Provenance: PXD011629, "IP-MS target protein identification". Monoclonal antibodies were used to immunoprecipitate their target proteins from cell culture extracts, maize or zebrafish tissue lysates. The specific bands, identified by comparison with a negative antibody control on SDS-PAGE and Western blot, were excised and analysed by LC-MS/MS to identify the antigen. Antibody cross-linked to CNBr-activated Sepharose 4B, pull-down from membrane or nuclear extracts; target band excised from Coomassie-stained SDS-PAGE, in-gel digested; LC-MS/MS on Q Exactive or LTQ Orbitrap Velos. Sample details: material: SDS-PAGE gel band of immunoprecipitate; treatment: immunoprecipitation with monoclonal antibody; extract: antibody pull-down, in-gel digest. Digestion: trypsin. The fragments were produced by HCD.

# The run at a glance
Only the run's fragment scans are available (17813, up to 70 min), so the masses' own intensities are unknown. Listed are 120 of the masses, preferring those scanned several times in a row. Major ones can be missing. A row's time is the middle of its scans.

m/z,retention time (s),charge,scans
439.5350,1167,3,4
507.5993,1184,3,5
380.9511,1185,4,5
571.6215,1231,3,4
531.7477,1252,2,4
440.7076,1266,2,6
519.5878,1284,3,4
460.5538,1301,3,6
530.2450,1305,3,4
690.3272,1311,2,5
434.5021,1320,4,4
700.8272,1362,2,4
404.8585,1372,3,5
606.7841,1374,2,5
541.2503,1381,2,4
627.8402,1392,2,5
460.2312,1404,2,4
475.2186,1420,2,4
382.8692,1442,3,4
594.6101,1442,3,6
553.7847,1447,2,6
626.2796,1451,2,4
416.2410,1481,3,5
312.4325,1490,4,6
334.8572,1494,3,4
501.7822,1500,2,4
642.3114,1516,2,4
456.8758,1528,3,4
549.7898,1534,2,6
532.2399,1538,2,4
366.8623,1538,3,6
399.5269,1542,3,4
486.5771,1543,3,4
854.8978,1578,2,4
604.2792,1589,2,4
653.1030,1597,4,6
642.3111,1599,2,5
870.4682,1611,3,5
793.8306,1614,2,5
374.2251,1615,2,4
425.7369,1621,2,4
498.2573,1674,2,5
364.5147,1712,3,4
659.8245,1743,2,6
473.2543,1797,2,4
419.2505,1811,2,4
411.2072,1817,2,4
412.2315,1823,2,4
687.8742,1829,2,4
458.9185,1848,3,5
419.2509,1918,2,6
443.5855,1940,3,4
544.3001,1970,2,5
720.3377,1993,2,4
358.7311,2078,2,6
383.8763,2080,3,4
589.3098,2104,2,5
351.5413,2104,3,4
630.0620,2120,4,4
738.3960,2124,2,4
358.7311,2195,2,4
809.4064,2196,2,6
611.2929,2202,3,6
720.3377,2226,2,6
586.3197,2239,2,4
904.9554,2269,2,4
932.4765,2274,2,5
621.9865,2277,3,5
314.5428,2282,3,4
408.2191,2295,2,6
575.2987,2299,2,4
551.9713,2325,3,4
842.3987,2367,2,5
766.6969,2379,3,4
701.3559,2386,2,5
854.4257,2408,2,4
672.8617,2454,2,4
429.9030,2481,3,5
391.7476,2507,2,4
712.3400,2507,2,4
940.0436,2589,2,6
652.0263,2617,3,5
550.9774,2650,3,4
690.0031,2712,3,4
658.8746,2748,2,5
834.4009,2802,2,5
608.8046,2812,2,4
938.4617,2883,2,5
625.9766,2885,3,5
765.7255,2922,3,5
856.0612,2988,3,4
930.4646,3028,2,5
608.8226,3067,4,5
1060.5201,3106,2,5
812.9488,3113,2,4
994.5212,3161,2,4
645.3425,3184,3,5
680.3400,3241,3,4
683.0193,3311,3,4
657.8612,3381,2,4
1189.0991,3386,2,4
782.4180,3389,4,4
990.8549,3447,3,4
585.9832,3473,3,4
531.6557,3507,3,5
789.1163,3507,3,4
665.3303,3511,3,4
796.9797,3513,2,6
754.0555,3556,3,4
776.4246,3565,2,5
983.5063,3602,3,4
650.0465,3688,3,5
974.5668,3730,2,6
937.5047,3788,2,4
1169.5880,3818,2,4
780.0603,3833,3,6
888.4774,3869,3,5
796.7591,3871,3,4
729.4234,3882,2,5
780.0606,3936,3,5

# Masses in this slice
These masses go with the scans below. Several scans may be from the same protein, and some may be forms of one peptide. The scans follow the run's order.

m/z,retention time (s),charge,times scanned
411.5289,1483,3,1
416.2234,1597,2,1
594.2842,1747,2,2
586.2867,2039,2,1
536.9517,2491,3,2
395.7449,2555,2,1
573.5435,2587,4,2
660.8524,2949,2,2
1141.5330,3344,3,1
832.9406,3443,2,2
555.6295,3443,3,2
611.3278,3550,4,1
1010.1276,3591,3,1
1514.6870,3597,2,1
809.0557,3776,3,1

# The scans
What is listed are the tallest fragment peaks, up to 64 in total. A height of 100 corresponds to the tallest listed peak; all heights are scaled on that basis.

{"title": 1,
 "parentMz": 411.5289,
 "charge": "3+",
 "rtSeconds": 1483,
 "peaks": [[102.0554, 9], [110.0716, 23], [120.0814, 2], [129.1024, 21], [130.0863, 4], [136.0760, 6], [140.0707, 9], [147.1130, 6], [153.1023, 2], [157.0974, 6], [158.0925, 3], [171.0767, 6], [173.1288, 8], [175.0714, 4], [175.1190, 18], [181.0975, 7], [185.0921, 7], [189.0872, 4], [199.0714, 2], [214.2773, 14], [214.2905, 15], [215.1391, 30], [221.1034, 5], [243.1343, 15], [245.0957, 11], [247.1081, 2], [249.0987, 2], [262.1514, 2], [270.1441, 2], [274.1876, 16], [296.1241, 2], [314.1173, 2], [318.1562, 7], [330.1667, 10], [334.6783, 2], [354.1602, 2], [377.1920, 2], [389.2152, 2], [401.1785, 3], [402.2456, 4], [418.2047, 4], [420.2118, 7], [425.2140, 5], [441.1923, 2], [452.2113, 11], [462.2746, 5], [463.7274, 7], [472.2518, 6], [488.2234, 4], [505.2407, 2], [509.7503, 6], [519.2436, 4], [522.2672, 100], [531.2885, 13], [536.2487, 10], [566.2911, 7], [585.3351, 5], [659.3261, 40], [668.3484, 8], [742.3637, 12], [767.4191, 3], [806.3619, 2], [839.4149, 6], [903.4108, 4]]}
Peak identities:
102.0554  imm(E)
110.0716  imm(H)
136.0760  imm(Y)
157.0974  int. SP-CO
158.0925  y1-NH3+
175.1190  y1+
185.0921  int. SP
215.1391  a2+
243.1343  b2+
245.0957  int. PM[+15.9949]
262.1514  y2+
330.1667  b3+
420.2118  y7-CH4SO++
425.2140  y3+
452.2113  y7++
505.2407  y4-NH3+
522.2672  y4+
659.3261  y5+
742.3637  y6-CH4SO+
806.3619  y6+
839.4149  y7-CH4SO+
903.4108  y7+
Proposed peptide: IESPM[+15.9949]HPYSR [secure, 99%]
Protein: ATP-dependent zinc metalloprotease YME1L1 (YME1L1, Q96TA2, Homo sapiens)

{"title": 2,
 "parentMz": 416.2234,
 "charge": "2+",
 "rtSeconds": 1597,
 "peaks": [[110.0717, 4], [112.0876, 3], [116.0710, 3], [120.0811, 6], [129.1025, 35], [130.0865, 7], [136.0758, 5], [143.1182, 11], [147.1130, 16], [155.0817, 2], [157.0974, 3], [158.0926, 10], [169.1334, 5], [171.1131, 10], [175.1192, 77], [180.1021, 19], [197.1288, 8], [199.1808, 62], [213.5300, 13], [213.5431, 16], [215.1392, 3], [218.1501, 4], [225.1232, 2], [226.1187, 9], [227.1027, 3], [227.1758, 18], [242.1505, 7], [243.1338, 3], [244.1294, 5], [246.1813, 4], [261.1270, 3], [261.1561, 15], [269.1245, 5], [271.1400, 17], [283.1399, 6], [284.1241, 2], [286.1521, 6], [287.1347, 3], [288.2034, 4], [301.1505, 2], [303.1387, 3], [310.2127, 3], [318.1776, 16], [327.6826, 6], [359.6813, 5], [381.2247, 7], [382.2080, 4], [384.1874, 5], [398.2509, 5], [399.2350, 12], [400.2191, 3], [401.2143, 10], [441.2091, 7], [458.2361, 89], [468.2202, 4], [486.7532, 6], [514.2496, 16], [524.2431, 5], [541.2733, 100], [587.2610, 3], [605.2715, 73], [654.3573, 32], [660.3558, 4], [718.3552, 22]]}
Peak identities:
112.0876  imm(R-NH3)
155.0817  int. GP
158.0926  y1-NH3+
175.1192  y1+
199.1808  a2+
227.1027  int. PE
227.1758  b2+
261.1270  int. LM[+15.9949]
271.1400  y5-CH4SO++
284.1241  int. GPE
286.1521  y2-H2O+
287.1347  y2-NH3+
303.1387  y5++
310.2127  b3-CH4SO+
327.6826  y6-CH4SO++
359.6813  y6++
384.1874  y3-NH3+
401.2143  y3+
441.2091  y4-NH3+
458.2361  y4+
541.2733  y5-CH4SO+
587.2610  y5-H2O+
605.2715  y5+
654.3573  y6-CH4SO+
718.3552  y6+
Proposed peptide: ILM[+15.9949]GPER [secure, 99%]
Protein: ATP-dependent zinc metalloprotease YME1L1 (YME1L1, Q96TA2, Homo sapiens)

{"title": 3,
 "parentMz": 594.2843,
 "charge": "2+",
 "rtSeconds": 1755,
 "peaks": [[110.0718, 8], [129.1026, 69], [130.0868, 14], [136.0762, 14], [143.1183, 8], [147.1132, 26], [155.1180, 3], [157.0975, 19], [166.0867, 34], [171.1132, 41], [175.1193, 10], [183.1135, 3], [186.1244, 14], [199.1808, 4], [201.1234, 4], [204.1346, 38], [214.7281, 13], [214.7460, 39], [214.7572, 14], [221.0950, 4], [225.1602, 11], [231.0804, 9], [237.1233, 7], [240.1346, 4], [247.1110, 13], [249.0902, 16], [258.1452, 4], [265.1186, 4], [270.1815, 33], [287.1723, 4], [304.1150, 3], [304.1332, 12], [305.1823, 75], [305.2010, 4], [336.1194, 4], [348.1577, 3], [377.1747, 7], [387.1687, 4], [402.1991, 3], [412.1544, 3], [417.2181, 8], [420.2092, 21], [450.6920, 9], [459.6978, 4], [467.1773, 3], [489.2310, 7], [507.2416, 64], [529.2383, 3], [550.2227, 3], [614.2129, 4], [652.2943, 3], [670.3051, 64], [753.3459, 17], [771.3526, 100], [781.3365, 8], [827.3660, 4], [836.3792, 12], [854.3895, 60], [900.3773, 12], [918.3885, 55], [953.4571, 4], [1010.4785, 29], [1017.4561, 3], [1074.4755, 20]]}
Peak identities:
129.1026  y1-H2O+
130.0868  y1-NH3+
136.0762  imm(Y)
143.1183  a2+
147.1132  y1+
157.0975  int. GV
171.1132  b2+
186.1244  y2-H2O+
204.1346  y2+
221.0950  int. M[+15.9949]T-CO
231.0804  int. M[+15.9949]T-H2O
237.1233  int. TY-CO
247.1110  int. VM[+15.9949]
249.0902  int. M[+15.9949]T
265.1186  int. TY
270.1815  b3+
287.1723  y3-H2O+
304.1150  int. SDT
304.1332  int. GVM[+15.9949]
305.1823  y3+
348.1577  int. VM[+15.9949]T
377.1747  y7-H2O++
402.1991  y4-H2O+
412.1544  int. M[+15.9949]TY
417.2181  b4+
420.2092  y4+
450.6920  y8-H2O++
459.6978  y8++
467.1773  int. TYSD
489.2310  y5-H2O+
507.2416  y5+
652.2943  y6-H2O+
670.3051  y6+
753.3459  y7-H2O+
771.3526  y7+
854.3895  y8-CH4SO+
900.3773  y8-H2O+
918.3885  y8+
953.4571  y9-CH4SO+
1010.4785  y10-CH4SO+
1017.4561  y9+
1074.4755  y10+
Proposed peptide: LGVM[+15.9949]TYSDTGK [secure, 99%]
Protein: ATP-dependent zinc metalloprotease YME1L1 (YME1L1, Q96TA2, Homo sapiens)

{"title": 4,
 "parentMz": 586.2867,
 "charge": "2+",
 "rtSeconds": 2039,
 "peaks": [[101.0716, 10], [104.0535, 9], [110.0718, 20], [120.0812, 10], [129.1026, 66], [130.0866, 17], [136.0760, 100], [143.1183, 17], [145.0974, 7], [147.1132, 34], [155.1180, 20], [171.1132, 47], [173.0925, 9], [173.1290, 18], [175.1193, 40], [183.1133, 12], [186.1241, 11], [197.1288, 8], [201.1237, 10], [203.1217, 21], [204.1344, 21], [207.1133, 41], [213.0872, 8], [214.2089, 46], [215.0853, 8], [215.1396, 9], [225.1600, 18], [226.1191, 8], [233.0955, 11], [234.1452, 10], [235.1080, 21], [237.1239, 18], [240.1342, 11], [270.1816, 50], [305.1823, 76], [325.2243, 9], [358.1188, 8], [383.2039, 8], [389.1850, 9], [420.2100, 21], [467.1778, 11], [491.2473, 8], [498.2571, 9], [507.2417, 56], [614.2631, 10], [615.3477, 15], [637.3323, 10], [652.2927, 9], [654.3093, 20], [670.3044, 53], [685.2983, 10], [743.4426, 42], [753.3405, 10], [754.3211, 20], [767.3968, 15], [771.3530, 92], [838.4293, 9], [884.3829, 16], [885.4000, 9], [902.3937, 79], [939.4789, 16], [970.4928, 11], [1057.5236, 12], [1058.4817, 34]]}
Against scan 3, this peptide measures about 16.00 Da lighter. Recurring here: scan 3's b3+, y1+, y2+, y3+, y4+, y5+, y6+ and y7+. Shifted by that mass: scan 3's y8+ to 902.3937, y10+ to 1058.4817.
Peak identities:
104.0535  imm(M)
129.1026  y1-H2O+
130.0866  y1-NH3+
136.0760  imm(Y)
143.1183  a2+
147.1132  y1+
171.1132  b2+
186.1241  y2-H2O+
204.1344  y2+
215.0853  int. MT-H2O
233.0955  int. MT
270.1816  b3+
305.1823  y3+
389.1850  int. GVMT
420.2100  y4+
467.1778  int. TYSD
507.2417  y5+
652.2927  y6-H2O+
670.3044  y6+
753.3405  y7-H2O+
754.3211  y7-NH3+
771.3530  y7+
884.3829  y8-H2O+
902.3937  y8+
1058.4817  y10+
Proposed peptide: LGVMTYSDTGK [secure, 99%]
Protein: ATP-dependent zinc metalloprotease YME1L1 (YME1L1, Q96TA2, Homo sapiens)

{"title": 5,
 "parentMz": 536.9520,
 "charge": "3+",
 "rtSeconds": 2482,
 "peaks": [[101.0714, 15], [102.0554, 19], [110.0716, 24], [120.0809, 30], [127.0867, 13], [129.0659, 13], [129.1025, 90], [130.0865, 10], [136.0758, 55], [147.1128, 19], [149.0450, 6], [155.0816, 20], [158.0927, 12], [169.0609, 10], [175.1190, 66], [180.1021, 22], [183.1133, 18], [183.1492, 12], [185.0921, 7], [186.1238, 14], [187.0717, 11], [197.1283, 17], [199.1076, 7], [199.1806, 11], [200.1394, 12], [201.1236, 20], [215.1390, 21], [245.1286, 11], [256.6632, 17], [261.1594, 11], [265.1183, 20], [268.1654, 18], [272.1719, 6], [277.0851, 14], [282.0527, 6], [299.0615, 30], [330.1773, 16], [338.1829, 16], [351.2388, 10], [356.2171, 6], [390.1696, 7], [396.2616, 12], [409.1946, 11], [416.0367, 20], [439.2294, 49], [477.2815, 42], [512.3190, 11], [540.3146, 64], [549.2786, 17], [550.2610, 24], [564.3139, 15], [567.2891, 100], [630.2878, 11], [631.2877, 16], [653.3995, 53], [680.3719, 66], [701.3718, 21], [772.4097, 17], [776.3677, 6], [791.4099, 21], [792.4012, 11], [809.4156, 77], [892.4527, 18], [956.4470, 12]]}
Peak identities:
101.0714  imm(Q)
102.0554  imm(E)
127.0867  int. GP-CO
136.0758  imm(Y)
155.0816  int. GP
158.0927  y1-NH3+
175.1190  y1+
186.1238  int. GK
265.1183  int. TY
268.1654  int. GPI
277.0851  int. M[+15.9949]E
330.1773  b4+
338.1829  y2+
390.1696  int. LM[+15.9949]E
396.2616  int. KGPI
439.2294  y3+
512.3190  a6+
540.3146  b6+
549.2786  y4-H2O+
550.2610  y4-NH3+
567.2891  y4+
653.3995  b7+
680.3719  y5+
791.4099  y6-H2O+
809.4156  y6+
892.4527  y7-CH4SO+
956.4470  y7+
Proposed peptide: SGKGPILM[+15.9949]ELQTYR [secure, 99%]
Protein: Pyruvate dehydrogenase E1 component subunit alpha, somatic form, mitochondrial (PDHA1, P08559, Homo sapiens) (or a close relative)

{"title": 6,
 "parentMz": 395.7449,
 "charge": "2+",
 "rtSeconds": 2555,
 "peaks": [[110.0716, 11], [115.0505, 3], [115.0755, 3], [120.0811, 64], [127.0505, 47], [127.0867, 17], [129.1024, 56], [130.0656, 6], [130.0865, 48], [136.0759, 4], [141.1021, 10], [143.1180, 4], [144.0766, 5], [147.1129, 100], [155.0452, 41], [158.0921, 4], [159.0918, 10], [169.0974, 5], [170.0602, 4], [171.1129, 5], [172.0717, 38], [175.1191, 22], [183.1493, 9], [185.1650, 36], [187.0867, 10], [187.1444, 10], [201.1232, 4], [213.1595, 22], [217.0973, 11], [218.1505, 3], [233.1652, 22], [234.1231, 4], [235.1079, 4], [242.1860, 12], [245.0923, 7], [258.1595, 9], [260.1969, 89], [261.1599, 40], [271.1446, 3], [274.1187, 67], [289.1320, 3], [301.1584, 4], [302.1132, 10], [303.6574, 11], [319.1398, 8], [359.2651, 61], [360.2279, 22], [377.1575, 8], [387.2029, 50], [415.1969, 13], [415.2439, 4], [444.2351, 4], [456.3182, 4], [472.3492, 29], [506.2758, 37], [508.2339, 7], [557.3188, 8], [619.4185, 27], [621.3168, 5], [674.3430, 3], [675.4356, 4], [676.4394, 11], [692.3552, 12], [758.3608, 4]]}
Peak identities:
120.0811  imm(F)
129.1024  y1-H2O+
130.0865  y1-NH3+
144.0766  a2+
147.1129  y1+
155.0452  b2-NH3+
172.0717  b2+
185.1650  int. LV-CO
213.1595  int. LV
233.1652  int. FL-CO
242.1860  y2-H2O+
260.1969  y2+
261.1599  int. FL
302.1132  b3-NH3+
319.1398  b3+
359.2651  y3+
360.2279  int. FLV
415.1969  b4-NH3+
472.3492  y4+
619.4185  y5+
Proposed peptide: GNFLVLK [favoured, 75%]

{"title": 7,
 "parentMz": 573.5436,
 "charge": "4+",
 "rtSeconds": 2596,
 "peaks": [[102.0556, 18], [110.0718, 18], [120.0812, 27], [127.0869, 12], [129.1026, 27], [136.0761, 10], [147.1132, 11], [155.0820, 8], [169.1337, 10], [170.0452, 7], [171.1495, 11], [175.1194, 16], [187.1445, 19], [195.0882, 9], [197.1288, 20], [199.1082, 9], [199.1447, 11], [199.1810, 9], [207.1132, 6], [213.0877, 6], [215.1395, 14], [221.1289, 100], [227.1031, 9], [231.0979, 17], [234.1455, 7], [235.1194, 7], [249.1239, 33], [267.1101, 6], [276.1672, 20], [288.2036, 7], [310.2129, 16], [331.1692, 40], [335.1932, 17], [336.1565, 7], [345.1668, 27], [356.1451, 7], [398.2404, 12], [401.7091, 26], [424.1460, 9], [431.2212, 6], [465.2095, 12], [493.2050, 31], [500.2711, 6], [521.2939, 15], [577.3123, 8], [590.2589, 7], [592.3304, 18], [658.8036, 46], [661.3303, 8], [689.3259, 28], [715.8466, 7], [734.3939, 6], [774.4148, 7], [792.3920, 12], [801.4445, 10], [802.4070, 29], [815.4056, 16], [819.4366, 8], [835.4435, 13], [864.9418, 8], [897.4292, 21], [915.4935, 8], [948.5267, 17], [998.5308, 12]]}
Peak identities:
102.0556  imm(E)
110.0718  imm(H)
127.0869  a2+
155.0820  b2+
175.1194  y1+
276.1672  y2+
431.2212  y6++
592.3304  b12-H2O++
658.8036  y10++
815.4056  y13++
864.9418  y14++
Proposed peptide: GPTLGHVSLLPENDRWNETR [probable, 90%]
Protein: ATP-dependent zinc metalloprotease YME1L1 (YME1L1, Q96TA2, Homo sapiens)

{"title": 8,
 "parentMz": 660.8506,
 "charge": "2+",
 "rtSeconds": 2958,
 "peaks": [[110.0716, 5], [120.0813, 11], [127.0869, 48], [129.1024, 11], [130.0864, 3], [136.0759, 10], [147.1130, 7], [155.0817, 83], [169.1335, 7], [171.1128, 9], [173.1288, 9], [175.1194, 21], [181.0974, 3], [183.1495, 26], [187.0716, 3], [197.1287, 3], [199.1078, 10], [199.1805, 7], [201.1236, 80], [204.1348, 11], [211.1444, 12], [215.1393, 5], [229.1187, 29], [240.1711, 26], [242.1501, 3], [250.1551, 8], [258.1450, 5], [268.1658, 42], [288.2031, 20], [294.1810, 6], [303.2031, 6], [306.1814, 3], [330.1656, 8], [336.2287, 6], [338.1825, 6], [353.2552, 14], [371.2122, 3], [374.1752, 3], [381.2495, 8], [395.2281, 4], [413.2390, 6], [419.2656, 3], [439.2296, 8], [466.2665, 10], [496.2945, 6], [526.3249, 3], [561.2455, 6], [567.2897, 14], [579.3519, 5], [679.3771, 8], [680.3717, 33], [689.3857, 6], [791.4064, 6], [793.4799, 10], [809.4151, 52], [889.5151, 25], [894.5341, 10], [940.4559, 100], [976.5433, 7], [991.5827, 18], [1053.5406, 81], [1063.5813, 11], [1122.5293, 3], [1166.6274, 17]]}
Compared with scan 5, the neutral mass is about 288.15 Da lighter. The peaks in common include that scan's y1+, y2+, y3+, y4+, y5+ and y6+.
Peak identities:
127.0869  a2+
136.0759  imm(Y)
155.0817  b2+
175.1194  y1+
183.1495  int. PI-CO
211.1444  int. PI
240.1711  a3+
242.1501  int. LQ
250.1551  b3-H2O+
268.1658  b3+
338.1825  y2+
353.2552  a4+
374.1752  int. LME
381.2495  b4+
439.2296  y3+
567.2897  y4+
680.3717  y5+
791.4064  y6-H2O+
809.4151  y6+
940.4559  y7+
1053.5406  y8+
1166.6274  y9+
Proposed peptide: GPILMELQTYR [secure, 99%]
Protein: Pyruvate dehydrogenase E1 component subunit alpha, somatic form, mitochondrial (PDHA1, P08559, Homo sapiens) (or a close relative)

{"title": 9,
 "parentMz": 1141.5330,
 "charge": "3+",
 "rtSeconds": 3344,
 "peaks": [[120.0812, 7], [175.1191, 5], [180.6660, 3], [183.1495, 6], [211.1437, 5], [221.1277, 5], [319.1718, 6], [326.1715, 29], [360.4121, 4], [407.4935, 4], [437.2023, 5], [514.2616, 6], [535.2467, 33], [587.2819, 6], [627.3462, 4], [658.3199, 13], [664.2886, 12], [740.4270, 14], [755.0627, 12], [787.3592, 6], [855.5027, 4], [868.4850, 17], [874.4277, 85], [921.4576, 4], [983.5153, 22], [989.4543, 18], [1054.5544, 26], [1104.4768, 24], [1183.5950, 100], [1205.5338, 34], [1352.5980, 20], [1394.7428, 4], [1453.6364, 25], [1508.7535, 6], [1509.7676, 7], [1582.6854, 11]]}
Peak identities:
120.0812  imm(F)
175.1191  y1+
183.1495  int. PL-CO
211.1437  int. PL
319.1718  y3+
326.1715  int. PLD
514.2616  b4+
535.2467  y5+
587.2819  int. PLDFN
627.3462  b5+
658.3199  int. PLDFNA
664.2886  y6+
740.4270  b6+
868.4850  b7+
874.4277  y8+
983.5153  b8+
989.4543  y9+
1054.5544  b9+
1104.4768  y10+
1183.5950  b10+
1205.5338  y11+
1352.5980  y12+
1453.6364  y13+
1508.7535  b13+
1509.7676  b13+ iso1
1582.6854  y14+
Proposed peptide: DRIELLQDAEPLDFNAETFTDDPLESESGR [secure, 99%]
Protein: G-protein coupled receptor-associated protein LMBRD2 (LMBRD2, Q68DH5, Homo sapiens)

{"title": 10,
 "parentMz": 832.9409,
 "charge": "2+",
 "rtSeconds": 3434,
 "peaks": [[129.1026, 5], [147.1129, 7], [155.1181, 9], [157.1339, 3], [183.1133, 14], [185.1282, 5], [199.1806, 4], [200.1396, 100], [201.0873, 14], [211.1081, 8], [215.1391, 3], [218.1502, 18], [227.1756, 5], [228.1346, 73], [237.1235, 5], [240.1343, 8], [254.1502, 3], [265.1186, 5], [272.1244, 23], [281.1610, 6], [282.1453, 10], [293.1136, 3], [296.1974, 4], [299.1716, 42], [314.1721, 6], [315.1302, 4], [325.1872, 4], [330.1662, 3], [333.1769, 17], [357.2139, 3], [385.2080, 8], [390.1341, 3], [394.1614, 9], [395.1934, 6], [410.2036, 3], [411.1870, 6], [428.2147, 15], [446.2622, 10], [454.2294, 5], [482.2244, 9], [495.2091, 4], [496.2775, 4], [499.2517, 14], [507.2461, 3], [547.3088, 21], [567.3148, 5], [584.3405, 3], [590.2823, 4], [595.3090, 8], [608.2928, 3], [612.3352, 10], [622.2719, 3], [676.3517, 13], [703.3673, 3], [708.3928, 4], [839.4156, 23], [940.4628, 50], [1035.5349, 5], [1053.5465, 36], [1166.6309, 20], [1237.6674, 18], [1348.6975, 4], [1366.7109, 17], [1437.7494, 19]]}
Peak identities:
129.1026  y1-H2O+
147.1129  y1+
157.1339  int. LA-CO
185.1282  int. LA
199.1806  int. LL-CO
200.1396  a2+
201.0873  int. AE
211.1081  b2-NH3+
215.1391  int. LT
218.1502  y2+
227.1756  int. LL
228.1346  b2+
237.1235  int. TY-CO
265.1186  int. TY
272.1244  int. AEA
281.1610  b3-H2O+
282.1453  b3-NH3+
293.1136  int. YE
299.1716  b3+
314.1721  int. LAE
330.1662  int. TLD
333.1769  y3+
385.2080  int. LAEA
394.1614  int. TYE
410.2036  b4-H2O+
411.1870  b4-NH3+
428.2147  b4+
446.2622  y4+
482.2244  b5-NH3+
495.2091  int. TYET
499.2517  b5+
507.2461  int. LTYE
547.3088  y5+
584.3405  a6+
595.3090  b6-NH3+
612.3352  b6+
676.3517  y6+
708.3928  b7-NH3+
839.4156  y7+
940.4628  y8+
1035.5349  y9-H2O+
1053.5465  y9+
1166.6309  y10+
1237.6674  y11+
1348.6975  y12-H2O+
1366.7109  y12+
1437.7494  y13+
Proposed peptide: NLAEALLTYETLDAK [secure, 99%]
Protein: ATP-dependent zinc metalloprotease YME1L1 (YME1L1, Q96TA2, Homo sapiens)

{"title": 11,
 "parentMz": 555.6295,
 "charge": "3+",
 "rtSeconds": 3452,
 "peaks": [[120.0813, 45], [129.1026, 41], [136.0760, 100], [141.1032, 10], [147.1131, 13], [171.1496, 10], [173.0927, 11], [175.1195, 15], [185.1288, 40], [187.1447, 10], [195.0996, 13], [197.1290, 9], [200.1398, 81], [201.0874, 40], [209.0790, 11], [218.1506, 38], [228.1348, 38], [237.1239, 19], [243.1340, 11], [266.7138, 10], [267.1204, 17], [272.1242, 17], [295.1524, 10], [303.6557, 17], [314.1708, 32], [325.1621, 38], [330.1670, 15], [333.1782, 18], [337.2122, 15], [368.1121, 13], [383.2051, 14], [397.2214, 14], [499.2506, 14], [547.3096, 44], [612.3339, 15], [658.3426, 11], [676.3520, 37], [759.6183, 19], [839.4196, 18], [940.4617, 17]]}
The same neutral mass as scan 10, in a different charge state and at about the same time. Recurring here: scan 10's b6+, y1+, y2+, y3+, y5+, y6+, y7+ and y8+.
Peak identities:
129.1026  y1-H2O+
136.0760  imm(Y)
147.1131  y1+
173.0927  int. AE-CO
185.1288  int. LA
200.1398  a2+
201.0874  int. AE
218.1506  y2+
228.1348  b2+
272.1242  int. AEA
314.1708  int. LAE
330.1670  y6-NH3++
333.1782  y3+
499.2506  b5+
547.3096  y5+
612.3339  b6+
658.3426  y6-H2O+
676.3520  y6+
839.4196  y7+
940.4617  y8+
Proposed peptide: NLAEALLTYETLDAK [secure, 99%]
Protein: ATP-dependent zinc metalloprotease YME1L1 (YME1L1, Q96TA2, Homo sapiens)

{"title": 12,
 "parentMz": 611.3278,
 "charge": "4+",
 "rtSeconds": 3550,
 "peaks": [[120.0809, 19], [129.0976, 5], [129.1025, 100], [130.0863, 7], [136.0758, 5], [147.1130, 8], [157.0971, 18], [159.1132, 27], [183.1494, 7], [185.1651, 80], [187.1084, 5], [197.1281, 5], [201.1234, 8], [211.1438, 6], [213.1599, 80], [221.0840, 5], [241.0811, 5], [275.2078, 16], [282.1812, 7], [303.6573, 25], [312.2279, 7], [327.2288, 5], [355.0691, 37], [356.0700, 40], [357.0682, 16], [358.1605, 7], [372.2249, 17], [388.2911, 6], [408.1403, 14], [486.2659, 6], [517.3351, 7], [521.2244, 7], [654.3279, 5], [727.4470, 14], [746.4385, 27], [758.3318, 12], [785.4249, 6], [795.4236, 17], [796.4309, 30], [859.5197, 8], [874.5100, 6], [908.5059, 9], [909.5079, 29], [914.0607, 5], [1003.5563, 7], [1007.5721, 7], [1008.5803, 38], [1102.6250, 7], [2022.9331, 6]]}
Peak identities:
120.0809  imm(F)
129.1025  a2+
130.0863  y1-NH3+
147.1130  y1+
157.0971  b2+
358.1605  int. VEE
372.2249  y3+
486.2659  y4+
727.4470  y6+
874.5100  y7+
1003.5563  y8+
1102.6250  y9+
Proposed peptide: GVEEAKQELQEVVEFLKNPQK [probable, 90%]
Protein: ATP-dependent zinc metalloprotease YME1L1 (YME1L1, Q96TA2, Homo sapiens)

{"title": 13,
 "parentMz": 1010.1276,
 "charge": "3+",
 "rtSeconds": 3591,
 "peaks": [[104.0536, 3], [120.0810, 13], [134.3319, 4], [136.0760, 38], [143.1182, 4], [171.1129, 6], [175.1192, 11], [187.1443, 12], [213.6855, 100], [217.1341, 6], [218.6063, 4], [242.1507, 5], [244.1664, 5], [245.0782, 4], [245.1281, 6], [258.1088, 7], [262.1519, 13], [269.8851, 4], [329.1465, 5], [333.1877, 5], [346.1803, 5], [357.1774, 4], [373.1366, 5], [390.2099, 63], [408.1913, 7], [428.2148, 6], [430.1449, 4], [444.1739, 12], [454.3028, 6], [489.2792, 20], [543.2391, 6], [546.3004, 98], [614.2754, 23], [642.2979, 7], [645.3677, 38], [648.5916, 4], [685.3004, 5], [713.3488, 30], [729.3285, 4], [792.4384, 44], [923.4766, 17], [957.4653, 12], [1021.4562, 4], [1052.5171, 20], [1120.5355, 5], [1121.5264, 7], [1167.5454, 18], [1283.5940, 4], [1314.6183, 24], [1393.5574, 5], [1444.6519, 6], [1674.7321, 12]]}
Peak identities:
104.0536  imm(M)
120.0810  imm(F)
136.0760  imm(Y)
143.1182  a2+
171.1129  b2+
175.1192  y1+
242.1507  b3+
245.0782  int. DE
245.1281  y2-NH3+
258.1088  int. AGE
262.1519  y2+
329.1465  int. AGEA
333.1877  y3+
357.1774  int. VAGE
373.1366  int. GEAD
390.2099  y4+
408.1913  int. PFY
428.2148  b5+
489.2792  y5+
546.3004  y6+
614.2754  b7+
645.3677  y7+
713.3488  b8+
729.3285  int. PFYYAS
792.4384  y8+
923.4766  y9+
957.4653  b10+
1052.5171  y10+
1120.5355  b11+
1167.5454  y11+
1283.5940  b12+
1314.6183  y12+
1674.7321  y16+
Proposed peptide: AVAGEADVPFYYASGSEFDEMFVGVGASR [secure, 99%]
Protein: ATP-dependent zinc metalloprotease YME1L1 (YME1L1, Q96TA2, Homo sapiens)

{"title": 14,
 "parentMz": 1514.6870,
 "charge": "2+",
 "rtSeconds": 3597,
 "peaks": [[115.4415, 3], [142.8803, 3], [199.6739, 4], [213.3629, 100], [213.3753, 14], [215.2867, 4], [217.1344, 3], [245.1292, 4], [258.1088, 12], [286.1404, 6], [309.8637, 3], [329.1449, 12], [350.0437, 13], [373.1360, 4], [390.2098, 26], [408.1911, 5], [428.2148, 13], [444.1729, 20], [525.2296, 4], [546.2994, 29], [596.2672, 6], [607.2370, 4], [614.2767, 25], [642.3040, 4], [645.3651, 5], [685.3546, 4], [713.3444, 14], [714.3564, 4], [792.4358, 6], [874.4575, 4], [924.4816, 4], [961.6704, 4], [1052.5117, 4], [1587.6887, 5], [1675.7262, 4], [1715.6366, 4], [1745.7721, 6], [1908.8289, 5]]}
Same neutral mass as scan 13, in a different charge state and at about the same time. Recurring here: scan 13's b5+, b7+, b8+, y4+, y6+, y7+, y8+ and y10+.
Peak identities:
245.1292  y2-NH3+
258.1088  int. AGE
286.1404  int. ADV
329.1449  int. AGEA
373.1360  int. GEAD
390.2098  y4+
408.1911  int. PFY
428.2148  b5+
546.2994  y6+
596.2672  b7-H2O+
614.2767  b7+
645.3651  y7+
685.3546  a8+
713.3444  b8+
792.4358  y8+
1052.5117  y10+
1587.6887  y15+
1745.7721  y17+
1908.8289  y18+
Proposed peptide: AVAGEADVPFYYASGSEFDEMFVGVGASR [probable, 90%]
Protein: ATP-dependent zinc metalloprotease YME1L1 (YME1L1, Q96TA2, Homo sapiens)

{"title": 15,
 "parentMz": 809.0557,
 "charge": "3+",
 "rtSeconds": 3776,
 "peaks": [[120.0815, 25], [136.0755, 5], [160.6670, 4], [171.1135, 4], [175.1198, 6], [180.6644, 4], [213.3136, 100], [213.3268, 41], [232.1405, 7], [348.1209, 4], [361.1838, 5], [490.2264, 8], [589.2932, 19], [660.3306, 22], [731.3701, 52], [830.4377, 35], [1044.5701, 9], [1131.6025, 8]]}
Peak identities: -
Proposed peptide: no reliable match

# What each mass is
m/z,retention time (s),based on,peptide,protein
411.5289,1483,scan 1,IESPM[+15.9949]HPYSR,YME1L1
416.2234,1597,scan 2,ILM[+15.9949]GPER,YME1L1
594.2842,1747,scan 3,LGVM[+15.9949]TYSDTGK,YME1L1
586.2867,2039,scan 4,LGVMTYSDTGK,YME1L1
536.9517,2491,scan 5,SGKGPILM[+15.9949]ELQTYR,PDHA1 (or a close relative)
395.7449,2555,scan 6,GNFLVLK (uncertain),-
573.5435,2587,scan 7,GPTLGHVSLLPENDRWNETR,YME1L1
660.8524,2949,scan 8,GPILMELQTYR,PDHA1 (or a close relative)
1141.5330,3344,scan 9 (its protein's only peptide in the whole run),DRIELLQDAEPLDFNAETFTDDPLESESGR,LMBRD2 (rests on one peptide)
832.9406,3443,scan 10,NLAEALLTYETLDAK,YME1L1
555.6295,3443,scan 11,NLAEALLTYETLDAK,YME1L1
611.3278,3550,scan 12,GVEEAKQELQEVVEFLKNPQK,YME1L1
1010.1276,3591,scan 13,AVAGEADVPFYYASGSEFDEMFVGVGASR,YME1L1
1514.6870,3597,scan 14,AVAGEADVPFYYASGSEFDEMFVGVGASR,YME1L1
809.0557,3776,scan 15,unknown,-

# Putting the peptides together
- Scans 1, 2, 3, 4, 7, 10, 11, 12, 13 and 14: 7 peptides of ATP-dependent zinc metalloprotease YME1L1 (YME1L1, Q96TA2, Homo sapiens). These scans cover residues 343-363, 391-419, 448-457, 577-583, 625-644, 698-708 and 745-759 of its 773 residues.
- Scans 5 and 8: 2 peptides of Pyruvate dehydrogenase E1 component subunit alpha, somatic form, mitochondrial (PDHA1, P08559, Homo sapiens). These scans cover residues 275-288 of its 390 residues. Each could also come from a close relative.